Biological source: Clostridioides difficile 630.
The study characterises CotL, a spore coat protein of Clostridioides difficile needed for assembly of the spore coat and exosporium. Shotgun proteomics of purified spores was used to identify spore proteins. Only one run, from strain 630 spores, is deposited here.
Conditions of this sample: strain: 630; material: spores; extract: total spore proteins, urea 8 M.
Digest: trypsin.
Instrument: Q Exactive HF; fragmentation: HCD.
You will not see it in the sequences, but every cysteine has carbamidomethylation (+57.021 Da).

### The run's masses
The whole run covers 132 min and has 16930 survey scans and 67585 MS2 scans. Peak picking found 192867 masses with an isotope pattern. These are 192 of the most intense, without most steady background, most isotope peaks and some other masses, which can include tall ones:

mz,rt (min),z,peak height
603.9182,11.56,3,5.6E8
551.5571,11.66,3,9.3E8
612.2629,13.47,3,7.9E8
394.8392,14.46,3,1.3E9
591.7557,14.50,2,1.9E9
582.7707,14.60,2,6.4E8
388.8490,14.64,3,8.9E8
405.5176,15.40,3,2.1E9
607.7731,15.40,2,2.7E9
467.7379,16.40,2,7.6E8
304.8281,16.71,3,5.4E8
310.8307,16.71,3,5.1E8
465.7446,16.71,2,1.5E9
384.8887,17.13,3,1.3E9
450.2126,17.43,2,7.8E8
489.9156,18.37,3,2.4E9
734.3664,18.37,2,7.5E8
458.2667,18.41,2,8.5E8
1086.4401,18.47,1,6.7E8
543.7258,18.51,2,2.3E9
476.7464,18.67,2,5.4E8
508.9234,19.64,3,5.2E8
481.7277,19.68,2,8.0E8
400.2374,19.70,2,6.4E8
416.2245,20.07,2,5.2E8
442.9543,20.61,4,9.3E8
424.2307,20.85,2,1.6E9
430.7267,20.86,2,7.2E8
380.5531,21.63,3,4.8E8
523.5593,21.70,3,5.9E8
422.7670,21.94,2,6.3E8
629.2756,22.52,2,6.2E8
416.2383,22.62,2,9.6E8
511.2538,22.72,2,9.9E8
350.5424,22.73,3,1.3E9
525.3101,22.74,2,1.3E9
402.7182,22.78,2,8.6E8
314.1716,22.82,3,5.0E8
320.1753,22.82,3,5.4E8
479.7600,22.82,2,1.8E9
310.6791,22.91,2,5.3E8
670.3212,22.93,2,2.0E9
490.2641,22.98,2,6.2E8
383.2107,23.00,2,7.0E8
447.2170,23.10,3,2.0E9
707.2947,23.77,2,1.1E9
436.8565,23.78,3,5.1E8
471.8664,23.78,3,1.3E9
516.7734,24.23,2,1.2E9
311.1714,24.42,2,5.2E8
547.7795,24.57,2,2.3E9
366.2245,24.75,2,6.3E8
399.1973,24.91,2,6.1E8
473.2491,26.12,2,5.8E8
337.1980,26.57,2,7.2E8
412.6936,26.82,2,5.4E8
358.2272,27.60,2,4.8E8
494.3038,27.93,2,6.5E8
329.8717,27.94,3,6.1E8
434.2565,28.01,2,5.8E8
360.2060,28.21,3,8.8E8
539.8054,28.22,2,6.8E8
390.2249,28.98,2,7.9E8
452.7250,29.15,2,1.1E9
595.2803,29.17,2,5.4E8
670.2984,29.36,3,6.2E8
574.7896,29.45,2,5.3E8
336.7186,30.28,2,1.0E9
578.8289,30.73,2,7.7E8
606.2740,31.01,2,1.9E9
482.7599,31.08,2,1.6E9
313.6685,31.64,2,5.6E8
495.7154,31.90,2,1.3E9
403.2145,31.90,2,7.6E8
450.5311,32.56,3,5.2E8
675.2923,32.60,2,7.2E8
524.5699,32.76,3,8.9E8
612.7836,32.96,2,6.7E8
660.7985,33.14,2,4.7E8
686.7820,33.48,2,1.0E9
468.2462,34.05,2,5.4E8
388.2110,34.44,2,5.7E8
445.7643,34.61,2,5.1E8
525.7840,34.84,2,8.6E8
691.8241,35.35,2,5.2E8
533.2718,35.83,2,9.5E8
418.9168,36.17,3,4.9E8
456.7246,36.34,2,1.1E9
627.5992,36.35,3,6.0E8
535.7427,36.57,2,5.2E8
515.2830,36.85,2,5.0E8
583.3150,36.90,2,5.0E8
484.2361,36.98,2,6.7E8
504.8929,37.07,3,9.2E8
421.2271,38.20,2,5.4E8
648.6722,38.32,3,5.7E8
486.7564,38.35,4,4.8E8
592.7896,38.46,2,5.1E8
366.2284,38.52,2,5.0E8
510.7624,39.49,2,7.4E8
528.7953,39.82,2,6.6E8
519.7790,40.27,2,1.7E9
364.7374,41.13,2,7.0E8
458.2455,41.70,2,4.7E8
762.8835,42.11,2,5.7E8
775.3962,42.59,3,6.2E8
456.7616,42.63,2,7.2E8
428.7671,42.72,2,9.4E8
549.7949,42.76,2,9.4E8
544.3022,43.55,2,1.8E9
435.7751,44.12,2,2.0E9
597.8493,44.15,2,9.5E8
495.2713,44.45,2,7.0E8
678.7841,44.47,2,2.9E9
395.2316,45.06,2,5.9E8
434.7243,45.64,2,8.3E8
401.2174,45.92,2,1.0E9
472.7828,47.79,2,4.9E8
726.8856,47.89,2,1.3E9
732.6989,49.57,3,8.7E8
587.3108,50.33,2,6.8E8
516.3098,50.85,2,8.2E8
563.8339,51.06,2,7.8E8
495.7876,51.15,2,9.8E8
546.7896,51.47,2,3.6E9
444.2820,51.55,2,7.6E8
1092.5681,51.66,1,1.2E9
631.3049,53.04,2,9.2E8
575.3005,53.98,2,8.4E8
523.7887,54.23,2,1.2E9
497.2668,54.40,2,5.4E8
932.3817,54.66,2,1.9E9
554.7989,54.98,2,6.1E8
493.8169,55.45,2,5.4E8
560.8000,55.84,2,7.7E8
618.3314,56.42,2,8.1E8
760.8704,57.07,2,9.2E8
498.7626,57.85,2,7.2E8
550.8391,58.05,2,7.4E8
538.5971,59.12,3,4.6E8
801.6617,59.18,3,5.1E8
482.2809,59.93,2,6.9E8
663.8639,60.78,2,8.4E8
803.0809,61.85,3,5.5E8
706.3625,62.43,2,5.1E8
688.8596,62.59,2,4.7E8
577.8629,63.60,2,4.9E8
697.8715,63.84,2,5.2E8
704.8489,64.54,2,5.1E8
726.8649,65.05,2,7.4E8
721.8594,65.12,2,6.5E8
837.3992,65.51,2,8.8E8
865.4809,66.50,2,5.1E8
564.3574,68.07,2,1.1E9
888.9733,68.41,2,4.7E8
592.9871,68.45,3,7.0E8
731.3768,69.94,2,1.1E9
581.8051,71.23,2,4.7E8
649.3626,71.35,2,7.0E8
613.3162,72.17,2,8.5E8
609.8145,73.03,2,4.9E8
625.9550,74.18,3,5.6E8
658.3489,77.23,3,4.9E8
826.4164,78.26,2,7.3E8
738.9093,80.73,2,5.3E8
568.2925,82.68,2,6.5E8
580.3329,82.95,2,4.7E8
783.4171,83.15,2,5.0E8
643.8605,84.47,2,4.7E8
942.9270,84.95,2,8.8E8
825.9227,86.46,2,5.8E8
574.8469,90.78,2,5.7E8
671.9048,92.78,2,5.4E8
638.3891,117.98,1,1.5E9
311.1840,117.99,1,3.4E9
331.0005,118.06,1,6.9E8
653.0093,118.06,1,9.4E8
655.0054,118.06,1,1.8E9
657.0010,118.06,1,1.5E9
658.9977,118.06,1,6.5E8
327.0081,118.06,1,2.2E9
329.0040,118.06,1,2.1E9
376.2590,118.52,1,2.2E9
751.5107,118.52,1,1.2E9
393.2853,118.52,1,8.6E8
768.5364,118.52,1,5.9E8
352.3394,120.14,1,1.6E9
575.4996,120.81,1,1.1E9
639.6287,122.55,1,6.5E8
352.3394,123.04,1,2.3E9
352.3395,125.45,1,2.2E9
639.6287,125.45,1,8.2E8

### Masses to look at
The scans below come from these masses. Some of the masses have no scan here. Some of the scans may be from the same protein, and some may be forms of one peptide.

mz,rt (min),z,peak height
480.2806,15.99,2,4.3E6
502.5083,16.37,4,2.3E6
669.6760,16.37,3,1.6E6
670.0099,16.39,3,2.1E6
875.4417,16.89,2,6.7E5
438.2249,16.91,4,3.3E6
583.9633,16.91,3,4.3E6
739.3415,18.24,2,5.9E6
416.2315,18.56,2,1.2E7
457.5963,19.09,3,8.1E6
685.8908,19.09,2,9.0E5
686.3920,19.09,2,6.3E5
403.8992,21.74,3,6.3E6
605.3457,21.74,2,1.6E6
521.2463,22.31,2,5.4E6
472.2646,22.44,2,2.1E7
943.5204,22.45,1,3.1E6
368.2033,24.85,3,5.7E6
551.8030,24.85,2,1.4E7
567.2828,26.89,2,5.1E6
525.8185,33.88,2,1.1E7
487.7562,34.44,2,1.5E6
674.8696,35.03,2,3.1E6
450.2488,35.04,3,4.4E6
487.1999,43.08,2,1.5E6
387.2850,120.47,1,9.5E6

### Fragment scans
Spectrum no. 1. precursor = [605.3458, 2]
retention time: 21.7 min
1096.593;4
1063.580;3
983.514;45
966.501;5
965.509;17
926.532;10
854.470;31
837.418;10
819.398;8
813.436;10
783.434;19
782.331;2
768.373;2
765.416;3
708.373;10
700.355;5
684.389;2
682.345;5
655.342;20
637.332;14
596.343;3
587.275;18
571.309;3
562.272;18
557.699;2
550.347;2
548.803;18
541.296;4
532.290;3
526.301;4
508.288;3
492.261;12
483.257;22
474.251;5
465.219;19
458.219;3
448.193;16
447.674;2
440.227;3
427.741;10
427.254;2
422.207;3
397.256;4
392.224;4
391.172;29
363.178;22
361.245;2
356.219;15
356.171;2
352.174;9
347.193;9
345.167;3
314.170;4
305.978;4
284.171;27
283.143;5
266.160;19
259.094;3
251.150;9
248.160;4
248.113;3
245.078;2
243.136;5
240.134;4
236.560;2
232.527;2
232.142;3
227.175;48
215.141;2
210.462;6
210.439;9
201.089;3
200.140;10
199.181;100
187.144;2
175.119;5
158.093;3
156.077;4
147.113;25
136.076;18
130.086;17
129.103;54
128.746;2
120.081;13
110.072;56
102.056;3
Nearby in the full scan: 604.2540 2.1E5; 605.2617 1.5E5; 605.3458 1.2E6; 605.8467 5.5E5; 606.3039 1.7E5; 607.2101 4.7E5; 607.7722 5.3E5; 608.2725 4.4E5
Best hit: LLEAKEEIHK
Match probability: 0.99
Next best: none found
Annotation:
102.056: immonium E
110.072: immonium H
129.103: y1-H2O
130.086: y1-NH3
147.113: y1
199.181: a2
200.140: int AK
201.089: int EA
227.175: b2
243.136: int LE
251.150: int IH
259.094: int EE
266.160: y2-H2O
284.171: y2
314.170: int LEA
356.219: b3
392.224: y6++
397.256: y3
427.254: b4
427.741: y7++
483.257: y8-H2O++
492.261: y8++
508.288: y4-H2O
526.301: y4
532.290: b9++
548.803: y9++
596.343: prec-H2O++
637.332: y5-H2O
655.342: y5
684.389: b6
765.416: y6-H2O
783.434: y6
813.436: b7
854.470: y7
965.509: y8-H2O
983.514: y8
1063.580: b9
1096.593: y9

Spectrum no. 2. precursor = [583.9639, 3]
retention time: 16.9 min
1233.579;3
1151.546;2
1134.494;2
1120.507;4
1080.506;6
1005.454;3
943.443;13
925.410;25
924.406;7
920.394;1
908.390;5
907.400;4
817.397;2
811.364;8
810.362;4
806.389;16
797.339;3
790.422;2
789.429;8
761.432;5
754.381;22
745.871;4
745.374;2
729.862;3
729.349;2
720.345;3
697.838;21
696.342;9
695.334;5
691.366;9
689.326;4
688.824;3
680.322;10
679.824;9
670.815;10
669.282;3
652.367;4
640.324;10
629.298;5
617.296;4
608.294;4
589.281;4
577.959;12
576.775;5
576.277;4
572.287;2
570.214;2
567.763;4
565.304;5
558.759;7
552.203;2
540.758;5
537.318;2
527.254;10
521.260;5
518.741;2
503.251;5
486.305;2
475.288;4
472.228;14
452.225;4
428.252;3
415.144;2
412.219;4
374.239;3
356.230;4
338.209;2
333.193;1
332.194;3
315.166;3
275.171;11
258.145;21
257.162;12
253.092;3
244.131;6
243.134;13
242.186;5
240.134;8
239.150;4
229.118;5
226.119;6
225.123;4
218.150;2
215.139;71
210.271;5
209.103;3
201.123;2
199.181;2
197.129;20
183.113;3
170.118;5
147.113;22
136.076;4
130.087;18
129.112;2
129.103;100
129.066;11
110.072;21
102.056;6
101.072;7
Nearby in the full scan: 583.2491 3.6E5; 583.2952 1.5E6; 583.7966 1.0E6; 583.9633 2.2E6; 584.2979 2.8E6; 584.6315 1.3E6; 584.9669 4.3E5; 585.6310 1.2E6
Best hit: EIIDKAHHDSETVQK
Match probability: 0.99
Next best: none found
Annotation:
101.072: immonium Q
102.056: a1
110.072: immonium H
129.103: y1-H2O
130.087: y1-NH3
147.113: y1
183.113: int TV-H2O
201.123: int TV
209.103: int AH
215.139: a2
225.123: b2-H2O
229.118: int ID
243.134: b2
244.131: int DK
253.092: int HD
257.162: y2-H2O
258.145: y2-NH3
275.171: y2
315.166: int DKA
338.209: b3-H2O
356.230: y3-H2O
374.239: y3
428.252: int IDKA
452.225: int DKAH
472.228: y8++
475.288: y4
521.260: b9-H2O++
540.758: y9++
567.763: y10-NH3++
576.277: y10++
576.775: y10++ iso1
577.959: prec-H2O+++
629.298: b11-H2O++
640.324: y11++
652.367: b6-H2O
679.824: b12-H2O++
680.322: b12-H2O++ iso1
688.824: b12++
689.326: y12-NH3++
691.366: y6
697.838: y12++
729.349: b13-H2O++
745.374: y13-H2O++
745.871: y13-NH3++
754.381: y13++
789.429: b7-H2O
806.389: y7
943.443: y8
1080.506: y9
1151.546: y10

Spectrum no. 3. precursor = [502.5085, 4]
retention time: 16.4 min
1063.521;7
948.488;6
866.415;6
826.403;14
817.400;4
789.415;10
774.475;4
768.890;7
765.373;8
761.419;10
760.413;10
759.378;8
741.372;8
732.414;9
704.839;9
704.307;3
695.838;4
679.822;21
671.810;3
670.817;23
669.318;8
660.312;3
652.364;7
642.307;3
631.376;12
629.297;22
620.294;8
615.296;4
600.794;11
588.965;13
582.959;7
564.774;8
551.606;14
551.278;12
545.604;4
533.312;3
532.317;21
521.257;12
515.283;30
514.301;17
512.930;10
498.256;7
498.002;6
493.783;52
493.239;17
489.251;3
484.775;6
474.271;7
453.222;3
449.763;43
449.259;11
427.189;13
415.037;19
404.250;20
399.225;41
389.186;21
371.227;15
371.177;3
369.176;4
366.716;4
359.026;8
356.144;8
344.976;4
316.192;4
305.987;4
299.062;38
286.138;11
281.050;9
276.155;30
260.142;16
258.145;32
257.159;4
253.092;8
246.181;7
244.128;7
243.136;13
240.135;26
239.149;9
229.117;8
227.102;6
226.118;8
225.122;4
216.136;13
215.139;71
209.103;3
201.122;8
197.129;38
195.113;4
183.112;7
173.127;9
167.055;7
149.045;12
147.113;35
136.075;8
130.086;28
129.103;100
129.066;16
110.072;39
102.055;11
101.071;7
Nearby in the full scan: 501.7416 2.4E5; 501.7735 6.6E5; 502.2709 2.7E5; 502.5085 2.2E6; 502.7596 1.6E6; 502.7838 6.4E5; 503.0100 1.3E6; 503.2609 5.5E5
Against scan 2, this peptide measures about 257.14 Da heavier. The peaks in common include scan 2's b2 and y1. Shifted by that mass, divided by the ion's charge: scan 2's y3 to 631.376 (y5 here), y4 to 732.414 (y6 here), y6 to 948.488 (y8 here), y7 to 1063.521 (y9 here), y8++ to 600.794 (y10++ here).
Best hit: EIIDKAHHDSETVQKEK
Match probability: 0.99
Next best: none found
Annotation:
101.071: immonium Q
102.055: a1
110.072: immonium H
129.103: y1-H2O
130.086: y1-NH3
147.113: y1
173.127: int TV-CO
183.112: int TV-H2O
201.122: int TV
209.103: int AH
215.139: a2
216.136: int DK-CO
225.122: b2-H2O
229.117: int ID
243.136: b2
244.128: int DK
253.092: int HD
257.159: int QK
258.145: y2-H2O
276.155: y2
316.192: y5++
366.716: y6++
404.250: y3
498.002: prec-H2O++++
498.256: prec-NH3++++
512.930: y13+++
514.301: y4-H2O
515.283: y4-NH3
521.257: b9-H2O++
551.278: y14+++
564.774: b10-H2O++
588.965: y15+++
600.794: y10++
629.297: b11-H2O++
631.376: y5
652.364: b6-H2O
660.312: y11-H2O++
669.318: y11++
679.822: b12-H2O++
695.838: y12-H2O++
704.839: y12++
732.414: y6
768.890: y13++
789.415: b7-H2O
817.400: y14-H2O++
826.403: y14++
948.488: y8
1063.521: y9

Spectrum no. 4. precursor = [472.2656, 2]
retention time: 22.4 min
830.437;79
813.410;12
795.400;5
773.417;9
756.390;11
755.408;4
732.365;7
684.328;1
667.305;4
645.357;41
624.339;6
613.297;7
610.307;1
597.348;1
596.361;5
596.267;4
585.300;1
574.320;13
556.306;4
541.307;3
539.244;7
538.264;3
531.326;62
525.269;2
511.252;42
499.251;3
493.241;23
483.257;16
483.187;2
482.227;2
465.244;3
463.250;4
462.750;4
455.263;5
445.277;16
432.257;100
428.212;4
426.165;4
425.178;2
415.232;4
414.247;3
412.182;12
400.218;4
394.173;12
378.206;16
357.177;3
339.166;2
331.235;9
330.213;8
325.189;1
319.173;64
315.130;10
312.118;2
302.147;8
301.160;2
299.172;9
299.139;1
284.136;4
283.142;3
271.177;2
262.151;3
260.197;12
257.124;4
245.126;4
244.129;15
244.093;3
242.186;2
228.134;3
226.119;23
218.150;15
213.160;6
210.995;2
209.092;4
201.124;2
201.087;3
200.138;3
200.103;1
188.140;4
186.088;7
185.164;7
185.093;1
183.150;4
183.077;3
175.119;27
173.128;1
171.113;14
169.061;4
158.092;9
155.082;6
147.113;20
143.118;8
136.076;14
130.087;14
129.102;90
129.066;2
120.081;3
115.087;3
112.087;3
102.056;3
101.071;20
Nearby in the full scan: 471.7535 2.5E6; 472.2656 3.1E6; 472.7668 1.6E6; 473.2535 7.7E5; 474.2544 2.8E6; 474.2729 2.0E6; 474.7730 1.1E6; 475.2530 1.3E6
Best hit: IGQAENLAK
Match probability: 0.99
Next best: none found
Annotation:
101.071: immonium Q
102.056: immonium E
129.102: y1-H2O
130.087: y1-NH3
143.118: a2
147.113: y1
171.113: b2
200.138: y2-H2O
201.124: y2-NH3
218.150: y2
257.124: int GQA
271.177: a3
299.172: b3
315.130: int AEN
331.235: y3
339.166: int ENL-H2O
357.177: int ENL
378.206: y7-H2O++
428.212: int AENL
445.277: y4
482.227: b5-NH3
499.251: b5
556.306: y5-H2O
574.320: y5
585.300: a6
596.267: b6-NH3
613.297: b6
645.357: y6
755.408: y7-H2O
756.390: y7-NH3
773.417: y7
813.410: y8-NH3
830.437: y8

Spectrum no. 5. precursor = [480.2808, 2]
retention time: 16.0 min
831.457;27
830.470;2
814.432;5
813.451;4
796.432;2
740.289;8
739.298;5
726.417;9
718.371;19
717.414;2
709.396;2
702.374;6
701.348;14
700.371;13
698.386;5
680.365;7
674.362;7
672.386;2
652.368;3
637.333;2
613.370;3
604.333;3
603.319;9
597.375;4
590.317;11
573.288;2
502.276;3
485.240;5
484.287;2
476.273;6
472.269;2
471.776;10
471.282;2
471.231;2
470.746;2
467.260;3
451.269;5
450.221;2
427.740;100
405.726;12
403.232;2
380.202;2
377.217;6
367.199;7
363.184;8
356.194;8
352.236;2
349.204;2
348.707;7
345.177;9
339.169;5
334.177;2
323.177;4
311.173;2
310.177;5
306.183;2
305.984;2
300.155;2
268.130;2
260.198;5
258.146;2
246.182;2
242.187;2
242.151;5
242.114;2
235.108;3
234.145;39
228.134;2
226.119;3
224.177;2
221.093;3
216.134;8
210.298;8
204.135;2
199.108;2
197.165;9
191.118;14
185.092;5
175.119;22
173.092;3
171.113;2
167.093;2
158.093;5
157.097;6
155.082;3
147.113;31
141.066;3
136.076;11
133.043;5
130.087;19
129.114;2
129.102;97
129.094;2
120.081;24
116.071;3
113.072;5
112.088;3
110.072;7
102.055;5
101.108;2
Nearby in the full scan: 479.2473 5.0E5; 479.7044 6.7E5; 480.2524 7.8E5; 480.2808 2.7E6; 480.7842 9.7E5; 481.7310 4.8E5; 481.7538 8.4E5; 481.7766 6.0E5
Best hit: KLQNLESK
Match probability: 0.99
Next best: none found
Annotation:
101.108: a1
102.055: immonium E
129.102: y1-H2O
130.087: y1-NH3
147.113: y1
216.134: y2-H2O
224.177: b2-H2O
234.145: y2
242.187: b2
345.177: y3-H2O
352.236: b3-H2O
356.194: int LQN
363.184: y3
467.260: b4-NH3
471.282: prec-H2O++
476.273: y4
484.287: b4
485.240: int QNLE
573.288: y5-NH3
590.317: y5
597.375: b5
700.371: y6-H2O
701.348: y6-NH3
709.396: b6-NH3
718.371: y6
726.417: b6
796.432: b7-NH3
813.451: b7
814.432: y7-NH3
831.457: y7

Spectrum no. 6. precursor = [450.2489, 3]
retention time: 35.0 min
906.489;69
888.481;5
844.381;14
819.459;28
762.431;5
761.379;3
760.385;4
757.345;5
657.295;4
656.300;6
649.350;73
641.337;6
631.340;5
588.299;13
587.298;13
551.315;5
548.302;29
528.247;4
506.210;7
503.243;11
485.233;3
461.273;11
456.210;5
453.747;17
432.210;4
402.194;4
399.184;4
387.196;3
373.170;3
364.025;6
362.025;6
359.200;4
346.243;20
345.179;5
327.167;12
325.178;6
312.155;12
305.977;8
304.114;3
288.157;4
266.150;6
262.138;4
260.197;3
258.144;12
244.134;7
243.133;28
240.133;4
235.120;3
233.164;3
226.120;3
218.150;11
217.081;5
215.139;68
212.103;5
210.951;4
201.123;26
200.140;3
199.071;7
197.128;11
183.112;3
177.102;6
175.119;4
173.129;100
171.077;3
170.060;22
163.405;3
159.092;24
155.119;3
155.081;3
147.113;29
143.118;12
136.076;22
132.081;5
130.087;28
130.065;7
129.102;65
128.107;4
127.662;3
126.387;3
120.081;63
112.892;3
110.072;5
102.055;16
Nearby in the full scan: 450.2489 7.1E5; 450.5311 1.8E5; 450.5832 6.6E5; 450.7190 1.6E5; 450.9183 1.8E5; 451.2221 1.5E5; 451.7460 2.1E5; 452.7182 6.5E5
Best hit: LESISGITSDKAK
Match probability: 0.99
Next best: none found
Annotation:
102.055: immonium E
129.102: y1-H2O
130.087: y1-NH3
147.113: y1
199.071: int ES-H2O
200.140: y2-H2O
201.123: y2-NH3
215.139: a2
217.081: int ES
218.150: y2
240.133: int ISG-H2O
243.133: b2
258.144: int ISG
288.157: int SIS
304.114: int TSD
312.155: b3-H2O
325.178: y6++
345.179: int SISG
346.243: y3
432.210: int TSDK
453.747: y9++
461.273: y4
548.302: y5
587.298: b6
631.340: y6-H2O
649.350: y6
762.431: y7
819.459: y8
888.481: b9
906.489: y9

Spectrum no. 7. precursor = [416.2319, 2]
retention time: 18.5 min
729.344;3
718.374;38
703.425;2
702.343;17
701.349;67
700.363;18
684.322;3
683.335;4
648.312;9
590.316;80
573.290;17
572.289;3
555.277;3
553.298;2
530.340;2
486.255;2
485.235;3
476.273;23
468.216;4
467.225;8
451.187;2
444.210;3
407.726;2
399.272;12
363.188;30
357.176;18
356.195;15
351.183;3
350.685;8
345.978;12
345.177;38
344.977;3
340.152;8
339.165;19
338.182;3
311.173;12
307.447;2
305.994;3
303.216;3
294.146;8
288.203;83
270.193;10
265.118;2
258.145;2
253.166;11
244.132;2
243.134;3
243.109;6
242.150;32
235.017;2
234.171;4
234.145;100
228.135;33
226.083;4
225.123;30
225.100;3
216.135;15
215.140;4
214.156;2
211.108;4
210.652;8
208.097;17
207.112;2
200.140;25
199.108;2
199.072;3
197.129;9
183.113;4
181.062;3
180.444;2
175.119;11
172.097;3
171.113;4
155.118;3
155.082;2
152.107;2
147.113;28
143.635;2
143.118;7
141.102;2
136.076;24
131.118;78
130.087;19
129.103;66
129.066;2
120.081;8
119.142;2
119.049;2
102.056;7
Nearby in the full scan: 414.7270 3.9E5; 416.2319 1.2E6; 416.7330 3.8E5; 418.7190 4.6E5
Relative to scan 5, this peptide measures about 128.10 Da lighter. Shared peaks include scan 5's y1, y2, y3, y4, y5 and y6. Shifted by that mass: that scan's b4 to 356.195 (b3 here).
Best hit: LQNLESK
Match probability: 0.99
Next best: none found
Annotation:
102.056: immonium E
129.103: y1-H2O
130.087: y1-NH3
147.113: y1
200.140: int NL-CO
214.156: a2
215.140: int LE-CO
216.135: y2-H2O
225.123: b2-NH3
228.135: int NL
234.145: y2
242.150: b2
243.109: int QN
243.134: int LE
338.182: b3-H2O
339.165: b3-NH3
345.177: y3-H2O
350.685: y6-H2O++
356.195: b3
357.176: int NLE
363.188: y3
444.210: int NLES
476.273: y4
485.235: int QNLE
573.290: y5-NH3
590.316: y5
700.363: y6-H2O
701.349: y6-NH3
718.374: y6

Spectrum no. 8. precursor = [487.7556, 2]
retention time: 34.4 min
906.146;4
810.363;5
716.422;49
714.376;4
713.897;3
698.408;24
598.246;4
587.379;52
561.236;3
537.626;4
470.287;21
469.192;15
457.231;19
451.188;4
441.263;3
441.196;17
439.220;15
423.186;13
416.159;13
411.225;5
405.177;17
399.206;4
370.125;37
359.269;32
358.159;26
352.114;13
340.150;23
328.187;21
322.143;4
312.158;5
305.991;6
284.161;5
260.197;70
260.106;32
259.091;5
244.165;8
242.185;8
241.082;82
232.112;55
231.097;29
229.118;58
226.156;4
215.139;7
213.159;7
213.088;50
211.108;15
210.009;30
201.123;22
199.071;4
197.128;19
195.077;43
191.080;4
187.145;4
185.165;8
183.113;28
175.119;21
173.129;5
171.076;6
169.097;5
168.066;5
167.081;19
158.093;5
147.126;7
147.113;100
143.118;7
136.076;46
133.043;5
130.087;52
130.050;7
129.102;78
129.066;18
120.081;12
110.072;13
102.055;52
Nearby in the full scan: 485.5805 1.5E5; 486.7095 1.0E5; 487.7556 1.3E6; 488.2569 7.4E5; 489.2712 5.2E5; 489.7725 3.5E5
Best hit: EEEVEVIK
Match probability: 0.80
Next best: something unlisted (confidence 0.20)
Annotation:
102.055: a1
129.102: y1-H2O
130.087: y1-NH3
147.113: y1
231.097: a2
241.082: b2-H2O
242.185: y2-H2O
259.091: b2
260.197: y2
328.187: int VEV
340.150: int EEV-H2O
358.159: int EEV
359.269: y3
370.125: b3-H2O
457.231: int EVEV
469.192: b4-H2O
587.379: y5
598.246: b5-H2O
698.408: y6-H2O
716.422: y6

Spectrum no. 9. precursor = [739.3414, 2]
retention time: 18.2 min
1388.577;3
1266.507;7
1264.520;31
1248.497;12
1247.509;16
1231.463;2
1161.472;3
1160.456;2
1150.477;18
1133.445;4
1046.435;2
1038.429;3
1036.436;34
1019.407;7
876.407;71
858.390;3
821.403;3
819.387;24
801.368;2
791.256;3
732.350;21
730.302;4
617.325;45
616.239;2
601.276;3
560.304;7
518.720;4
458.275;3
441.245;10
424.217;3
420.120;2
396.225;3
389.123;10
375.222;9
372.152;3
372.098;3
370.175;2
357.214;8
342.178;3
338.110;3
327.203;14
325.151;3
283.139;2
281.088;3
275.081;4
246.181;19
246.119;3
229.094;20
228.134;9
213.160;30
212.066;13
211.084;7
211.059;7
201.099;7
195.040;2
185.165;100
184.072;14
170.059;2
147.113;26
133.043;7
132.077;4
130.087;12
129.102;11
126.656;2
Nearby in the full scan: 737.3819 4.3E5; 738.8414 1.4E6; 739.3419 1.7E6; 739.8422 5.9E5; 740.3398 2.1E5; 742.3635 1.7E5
Best hit: VINNCGSDGGQEVK at M+1
Match probability: 0.99
Next best: none found
Annotation:
129.102: y1-H2O
130.087: y1-NH3
133.043: immonium C(cam)
147.113: y1
185.165: a2
201.099: int NN-CO
213.160: b2
228.134: int IN
229.094: int NN
246.181: y2
275.081: int NC
327.203: b3
342.178: int INN
357.214: y3-H2O
372.152: int GGQE
375.222: y3
389.123: int NNC
420.120: int CGSD
424.217: b4-NH3
441.245: b4
518.720: y10++
560.304: y5
601.276: b5
617.325: y6
732.350: y7
801.368: y8-H2O
819.387: y8
858.390: y9-H2O
876.407: y9
1019.407: y10-NH3
1036.436: y10
1133.445: y11-NH3
1150.477: y11
1264.520: y12

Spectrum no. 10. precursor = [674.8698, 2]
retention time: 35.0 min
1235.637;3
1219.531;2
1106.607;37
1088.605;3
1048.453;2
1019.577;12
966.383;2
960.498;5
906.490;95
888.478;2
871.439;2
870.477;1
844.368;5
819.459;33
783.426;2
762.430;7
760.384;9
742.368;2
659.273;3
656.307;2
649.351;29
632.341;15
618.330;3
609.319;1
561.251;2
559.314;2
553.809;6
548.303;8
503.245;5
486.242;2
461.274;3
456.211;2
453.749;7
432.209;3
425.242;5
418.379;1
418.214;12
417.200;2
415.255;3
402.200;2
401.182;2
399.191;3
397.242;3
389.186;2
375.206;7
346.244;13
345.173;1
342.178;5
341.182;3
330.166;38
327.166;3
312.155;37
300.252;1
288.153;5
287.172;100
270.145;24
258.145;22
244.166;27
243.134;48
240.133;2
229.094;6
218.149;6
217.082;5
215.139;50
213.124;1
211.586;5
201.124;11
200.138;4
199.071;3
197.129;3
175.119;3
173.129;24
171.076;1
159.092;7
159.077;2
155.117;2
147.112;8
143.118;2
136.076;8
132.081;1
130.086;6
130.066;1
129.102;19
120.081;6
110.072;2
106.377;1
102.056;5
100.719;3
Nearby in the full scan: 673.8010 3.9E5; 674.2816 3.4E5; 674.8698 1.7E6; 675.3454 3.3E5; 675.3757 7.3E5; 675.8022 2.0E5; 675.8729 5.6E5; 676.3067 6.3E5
The same neutral mass as scan 6, at another charge and at about the same time. Shared peaks include scan 6's y3, y4, y5, y6, y7, y8, y9 and y9++.
Best hit: LESISGITSDKAK
Match probability: 0.99
Next best: none found
Annotation:
102.056: immonium E
129.102: y1-H2O
130.086: y1-NH3
147.112: y1
199.071: int ES-H2O
200.138: y2-H2O
201.124: y2-NH3
215.139: a2
217.082: int ES
218.149: y2
240.133: int ISG-H2O
243.134: b2
258.145: int ISG
312.155: b3-H2O
330.166: b3
346.244: y3
402.200: int SDKA
417.200: int ESIS
425.242: b4-H2O
432.209: int TSDK
453.749: y9++
461.274: y4
548.303: y5
553.809: y11++
609.319: y12-H2O++
618.330: y12++
649.351: y6
762.430: y7
783.426: b8-H2O
819.459: y8
888.478: b9
906.490: y9
1019.577: y10
1088.605: y11-H2O
1106.607: y11
1235.637: y12

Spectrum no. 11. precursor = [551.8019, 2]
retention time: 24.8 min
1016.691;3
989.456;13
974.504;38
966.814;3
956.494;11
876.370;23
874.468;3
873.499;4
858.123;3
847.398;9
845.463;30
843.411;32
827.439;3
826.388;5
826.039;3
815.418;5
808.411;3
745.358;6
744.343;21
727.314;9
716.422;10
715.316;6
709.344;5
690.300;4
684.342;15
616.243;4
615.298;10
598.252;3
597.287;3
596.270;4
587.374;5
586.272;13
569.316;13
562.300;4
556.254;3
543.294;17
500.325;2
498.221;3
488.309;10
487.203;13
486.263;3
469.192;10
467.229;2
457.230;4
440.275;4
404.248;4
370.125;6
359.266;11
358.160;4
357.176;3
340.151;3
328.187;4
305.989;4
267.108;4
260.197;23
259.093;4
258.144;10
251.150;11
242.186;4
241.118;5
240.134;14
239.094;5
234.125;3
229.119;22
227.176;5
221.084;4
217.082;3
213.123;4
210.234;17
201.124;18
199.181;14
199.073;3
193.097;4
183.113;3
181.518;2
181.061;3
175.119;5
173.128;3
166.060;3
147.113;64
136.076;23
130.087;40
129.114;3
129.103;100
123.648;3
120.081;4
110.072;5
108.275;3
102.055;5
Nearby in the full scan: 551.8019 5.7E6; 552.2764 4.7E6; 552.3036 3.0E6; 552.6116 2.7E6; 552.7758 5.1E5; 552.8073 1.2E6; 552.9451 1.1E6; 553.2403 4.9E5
Best hit: KEEEVEVIK
Match probability: 0.99
Next best: none found
Annotation:
102.055: immonium E
129.103: y1-H2O
130.087: y1-NH3
147.113: y1
201.124: int EV-CO
229.119: int EV
240.134: b2-H2O
241.118: b2-NH3
242.186: y2-H2O
258.144: b2
259.093: int EE
260.197: y2
328.187: int VEV
340.151: int EEV-H2O
358.160: int EEV
359.266: y3
457.230: int EVEV
487.203: int EEEV
488.309: y4
498.221: b4-H2O
543.294: prec-NH3++
587.374: y5
597.287: b5-H2O
615.298: b5
716.422: y6
727.314: b6-NH3
744.343: b6
815.418: a7
826.388: b7-NH3
843.411: b7
845.463: y7
956.494: b8
974.504: y8

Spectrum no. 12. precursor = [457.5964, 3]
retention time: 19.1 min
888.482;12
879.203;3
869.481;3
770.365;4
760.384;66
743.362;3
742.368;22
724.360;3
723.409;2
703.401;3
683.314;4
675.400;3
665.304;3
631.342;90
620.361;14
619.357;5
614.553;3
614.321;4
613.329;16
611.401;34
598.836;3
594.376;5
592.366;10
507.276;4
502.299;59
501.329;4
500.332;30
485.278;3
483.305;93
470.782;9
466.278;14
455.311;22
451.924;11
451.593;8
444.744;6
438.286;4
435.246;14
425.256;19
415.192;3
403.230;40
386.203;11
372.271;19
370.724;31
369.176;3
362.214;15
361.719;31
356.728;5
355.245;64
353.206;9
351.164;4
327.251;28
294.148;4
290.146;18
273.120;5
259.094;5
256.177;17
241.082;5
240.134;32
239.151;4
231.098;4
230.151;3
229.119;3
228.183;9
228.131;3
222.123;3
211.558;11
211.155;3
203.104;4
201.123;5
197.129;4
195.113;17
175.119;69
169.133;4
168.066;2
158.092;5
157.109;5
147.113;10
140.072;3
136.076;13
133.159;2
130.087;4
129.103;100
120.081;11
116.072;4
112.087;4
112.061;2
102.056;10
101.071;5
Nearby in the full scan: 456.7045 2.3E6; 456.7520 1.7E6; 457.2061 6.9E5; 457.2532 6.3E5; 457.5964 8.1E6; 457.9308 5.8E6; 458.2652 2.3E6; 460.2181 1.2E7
Best hit: RVVQKEEVLDR
Match probability: 0.99
Next best: none found
Annotation:
101.071: immonium Q
102.056: immonium E
112.087: immonium R-NH3
120.081: b2-NH3++
157.109: y1-H2O
158.092: y1-NH3
175.119: y1
201.123: int EV-CO
228.183: a2
229.119: int EV
231.098: int EE-CO
239.151: b2-NH3
241.082: int EE-H2O
256.177: b2
259.094: int EE
273.120: y2-NH3
290.146: y2
327.251: a3
355.245: b3
361.719: b6-H2O++
362.214: b6-NH3++
370.724: b6++
386.203: y3-NH3
403.230: y3
435.246: b7++
444.744: y7++
451.593: prec-H2O+++
451.924: prec-NH3+++
455.311: a4
466.278: b4-NH3
483.305: b4
502.299: y4
594.376: b5-NH3
598.836: b10++
611.401: b5
613.329: y5-H2O
614.321: y5-NH3
631.342: y5
723.409: b6-NH3
742.368: y6-H2O
743.362: y6-NH3
760.384: y6
869.481: b7
888.482: y7

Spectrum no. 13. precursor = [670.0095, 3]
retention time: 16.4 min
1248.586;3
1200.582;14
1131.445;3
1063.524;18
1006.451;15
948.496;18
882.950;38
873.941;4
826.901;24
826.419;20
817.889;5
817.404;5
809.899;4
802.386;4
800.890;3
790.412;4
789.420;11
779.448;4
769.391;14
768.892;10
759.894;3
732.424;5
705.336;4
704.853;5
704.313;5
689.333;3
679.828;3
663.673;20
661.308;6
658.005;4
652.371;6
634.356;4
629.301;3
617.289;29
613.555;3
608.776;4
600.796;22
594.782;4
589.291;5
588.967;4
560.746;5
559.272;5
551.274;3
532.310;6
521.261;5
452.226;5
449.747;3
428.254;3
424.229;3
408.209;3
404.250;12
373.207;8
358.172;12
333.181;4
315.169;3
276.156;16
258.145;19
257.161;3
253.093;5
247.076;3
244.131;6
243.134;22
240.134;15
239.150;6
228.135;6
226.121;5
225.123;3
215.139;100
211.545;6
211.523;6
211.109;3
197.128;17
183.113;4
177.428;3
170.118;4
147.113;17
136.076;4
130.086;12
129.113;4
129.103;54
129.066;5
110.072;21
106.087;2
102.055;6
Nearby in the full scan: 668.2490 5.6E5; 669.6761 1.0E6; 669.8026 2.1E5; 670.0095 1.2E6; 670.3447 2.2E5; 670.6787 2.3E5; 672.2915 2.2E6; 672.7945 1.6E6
Best hit: EIIDKAHHDSETVQKEK at M+1
Match probability: 0.99
Next best: none found
Annotation:
102.055: a1
110.072: immonium H
129.103: y1-H2O
130.086: y1-NH3
147.113: y1
215.139: a2
225.123: b2-H2O
228.135: int VQ
243.134: b2
244.131: int DK
253.093: int HD
257.161: int QK
258.145: y2-H2O
276.156: y2
315.169: int DKA
404.250: y3
428.254: int IDKA
452.226: int DKAH
521.261: b9-H2O++
532.310: y4
551.274: y14+++
588.967: y15+++
600.796: y10++
629.301: b11-H2O++
652.371: b6-H2O
663.673: prec-H2O+++
679.828: b12-H2O++
704.853: y12++
732.424: y6
759.894: y13-H2O++
768.892: y13++
769.391: y13++ iso1
789.420: b7-H2O
790.412: b7-NH3
802.386: b14++
817.404: y14-H2O++
817.889: y14-NH3++
873.941: y15-H2O++
882.950: y15++
948.496: y8
1063.524: y9
1200.582: y10

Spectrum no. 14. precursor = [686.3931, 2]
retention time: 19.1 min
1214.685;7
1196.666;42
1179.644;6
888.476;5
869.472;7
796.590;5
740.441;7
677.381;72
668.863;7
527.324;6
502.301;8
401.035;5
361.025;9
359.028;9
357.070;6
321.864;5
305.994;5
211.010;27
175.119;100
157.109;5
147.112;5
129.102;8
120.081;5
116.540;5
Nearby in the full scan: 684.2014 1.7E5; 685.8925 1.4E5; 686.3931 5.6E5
Best hit: RVVQKEEVLDR at M+1
Match probability: 0.99
Next best: none found
Annotation:
157.109: y1-H2O
175.119: y1
502.301: y4
677.381: prec-NH3++
740.441: b6
869.472: b7
888.476: y7
1179.644: b10-NH3
1196.666: b10
1214.685: y10

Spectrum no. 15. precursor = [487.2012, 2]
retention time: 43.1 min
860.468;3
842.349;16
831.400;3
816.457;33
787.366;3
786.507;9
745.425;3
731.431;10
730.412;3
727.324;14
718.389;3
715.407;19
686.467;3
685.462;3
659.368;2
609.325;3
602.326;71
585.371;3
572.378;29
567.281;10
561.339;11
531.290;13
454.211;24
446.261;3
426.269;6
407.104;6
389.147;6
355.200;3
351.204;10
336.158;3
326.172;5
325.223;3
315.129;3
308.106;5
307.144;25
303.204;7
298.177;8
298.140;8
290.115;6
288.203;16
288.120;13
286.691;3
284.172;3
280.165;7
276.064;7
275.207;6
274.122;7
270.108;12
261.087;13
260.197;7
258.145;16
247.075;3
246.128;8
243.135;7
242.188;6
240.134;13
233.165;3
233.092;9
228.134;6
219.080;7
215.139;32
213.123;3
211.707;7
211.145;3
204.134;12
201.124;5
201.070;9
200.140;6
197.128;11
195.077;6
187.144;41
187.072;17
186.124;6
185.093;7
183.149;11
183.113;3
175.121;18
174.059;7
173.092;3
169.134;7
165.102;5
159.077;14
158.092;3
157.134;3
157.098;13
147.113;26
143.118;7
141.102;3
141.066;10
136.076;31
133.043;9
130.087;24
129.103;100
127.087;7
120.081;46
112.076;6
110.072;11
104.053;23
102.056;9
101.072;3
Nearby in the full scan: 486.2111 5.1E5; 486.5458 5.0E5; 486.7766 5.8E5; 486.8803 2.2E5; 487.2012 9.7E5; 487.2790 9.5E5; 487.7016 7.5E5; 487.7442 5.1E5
Best hit: MDCIFCK
Match probability: 0.99
Next best: none found
Annotation:
104.053: immonium M
120.081: immonium F
129.103: y1-H2O
130.087: y1-NH3
133.043: immonium C(cam)
147.113: y1
219.080: a2
247.075: b2
290.115: y2-NH3
307.144: y2
407.104: b3
454.211: y3
727.324: y5
842.349: y6

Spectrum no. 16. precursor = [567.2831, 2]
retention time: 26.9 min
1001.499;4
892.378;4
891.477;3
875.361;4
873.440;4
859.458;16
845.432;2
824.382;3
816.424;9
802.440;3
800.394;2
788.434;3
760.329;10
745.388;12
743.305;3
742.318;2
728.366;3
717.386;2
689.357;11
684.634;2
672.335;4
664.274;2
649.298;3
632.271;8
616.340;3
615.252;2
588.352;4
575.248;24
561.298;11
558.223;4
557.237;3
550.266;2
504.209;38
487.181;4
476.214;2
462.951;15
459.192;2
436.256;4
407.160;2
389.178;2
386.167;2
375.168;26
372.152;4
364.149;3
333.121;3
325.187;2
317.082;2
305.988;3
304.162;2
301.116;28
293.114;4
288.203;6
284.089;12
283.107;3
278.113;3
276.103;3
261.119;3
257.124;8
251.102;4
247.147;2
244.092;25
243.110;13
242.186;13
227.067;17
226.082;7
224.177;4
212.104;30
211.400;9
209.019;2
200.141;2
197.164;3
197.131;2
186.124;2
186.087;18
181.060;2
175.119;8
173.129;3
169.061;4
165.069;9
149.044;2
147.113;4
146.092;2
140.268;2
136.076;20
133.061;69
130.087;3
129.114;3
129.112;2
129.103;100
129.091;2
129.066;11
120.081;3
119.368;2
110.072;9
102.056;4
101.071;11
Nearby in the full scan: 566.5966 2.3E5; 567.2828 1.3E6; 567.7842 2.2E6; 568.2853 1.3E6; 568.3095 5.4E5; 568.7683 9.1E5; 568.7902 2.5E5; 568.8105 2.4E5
Best hit: KLPNYEAGQN
Match probability: 0.99
Next best: none found
Annotation:
101.071: immonium Q
102.056: immonium E
133.061: y1
136.076: immonium Y
224.177: b2-H2O
242.186: b2
243.110: y2-H2O
244.092: y2-NH3
257.124: int AGQ
261.119: y2
301.116: y3-NH3
325.187: int LPN
364.149: int YEA
372.152: y4-NH3
375.168: int PNY
386.167: int EAGQ
389.178: y4
436.256: b4-NH3
504.209: int PNYE
575.248: int PNYEA
588.352: a5
616.340: b5
728.366: b6-NH3
745.388: b6
788.434: a7
816.424: b7
873.440: b8
875.361: y8-NH3
892.378: y8
1001.499: b9
Probable second peptide in the scan: M(+15.99)QGLQGSEIR, 2+, precursor 567.78. Ions: y1 175.119, b2 276.103, y2 288.203, b3 333.121, y5 561.298, y6 689.357, y7 802.440, y8 859.458

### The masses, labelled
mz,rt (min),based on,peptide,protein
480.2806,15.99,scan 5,KLQNLESK,rny
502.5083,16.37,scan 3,EIIDKAHHDSETVQKEK,rny
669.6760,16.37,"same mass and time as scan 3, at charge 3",EIIDKAHHDSETVQKEK,rny
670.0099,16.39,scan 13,EIIDKAHHDSETVQKEK at M+1,rny
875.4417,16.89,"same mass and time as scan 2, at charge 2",EIIDKAHHDSETVQK,rny
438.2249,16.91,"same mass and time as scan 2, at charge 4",EIIDKAHHDSETVQK,rny
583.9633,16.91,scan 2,EIIDKAHHDSETVQK,rny
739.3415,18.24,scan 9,VINNCGSDGGQEVK at M+1,Histidine triad (HIT) protein (Q182D4)
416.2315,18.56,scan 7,LQNLESK,rny
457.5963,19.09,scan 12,RVVQKEEVLDR,rny
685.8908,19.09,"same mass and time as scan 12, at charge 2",RVVQKEEVLDR,rny
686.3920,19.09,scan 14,RVVQKEEVLDR at M+1,rny
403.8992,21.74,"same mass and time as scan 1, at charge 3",LLEAKEEIHK,rny
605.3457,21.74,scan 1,LLEAKEEIHK,rny
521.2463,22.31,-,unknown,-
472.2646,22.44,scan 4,IGQAENLAK,rny
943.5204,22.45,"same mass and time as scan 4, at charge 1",IGQAENLAK,rny
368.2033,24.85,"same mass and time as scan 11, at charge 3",KEEEVEVIK,rny
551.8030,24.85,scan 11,KEEEVEVIK,rny
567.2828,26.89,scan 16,KLPNYEAGQN,Histidine triad (HIT) protein (Q182D4)
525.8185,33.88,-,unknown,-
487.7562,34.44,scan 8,EEEVEVIK (uncertain),"rny, if the peptide is right"
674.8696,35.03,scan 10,LESISGITSDKAK,rny
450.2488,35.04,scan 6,LESISGITSDKAK,rny
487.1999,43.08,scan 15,MDCIFCK,Histidine triad (HIT) protein (Q182D4)
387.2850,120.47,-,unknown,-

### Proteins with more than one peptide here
- Scans 1, 2, 3, 4, 5, 6, 7, 10, 11, 12, 13 and 14: 9 peptides of Ribonuclease Y (rny, Q18BJ3). These scans cover residues 33-68, 90-108, 122-130 and 137-149 of its 513 residues. Scan 8 may belong here too.
- Scans 9, 15 and 16: 3 peptides of Histidine triad (HIT) protein (CD630_24470, Q182D4). These scans cover residues 1-7, 83-96 and 107-116 of its 116 residues.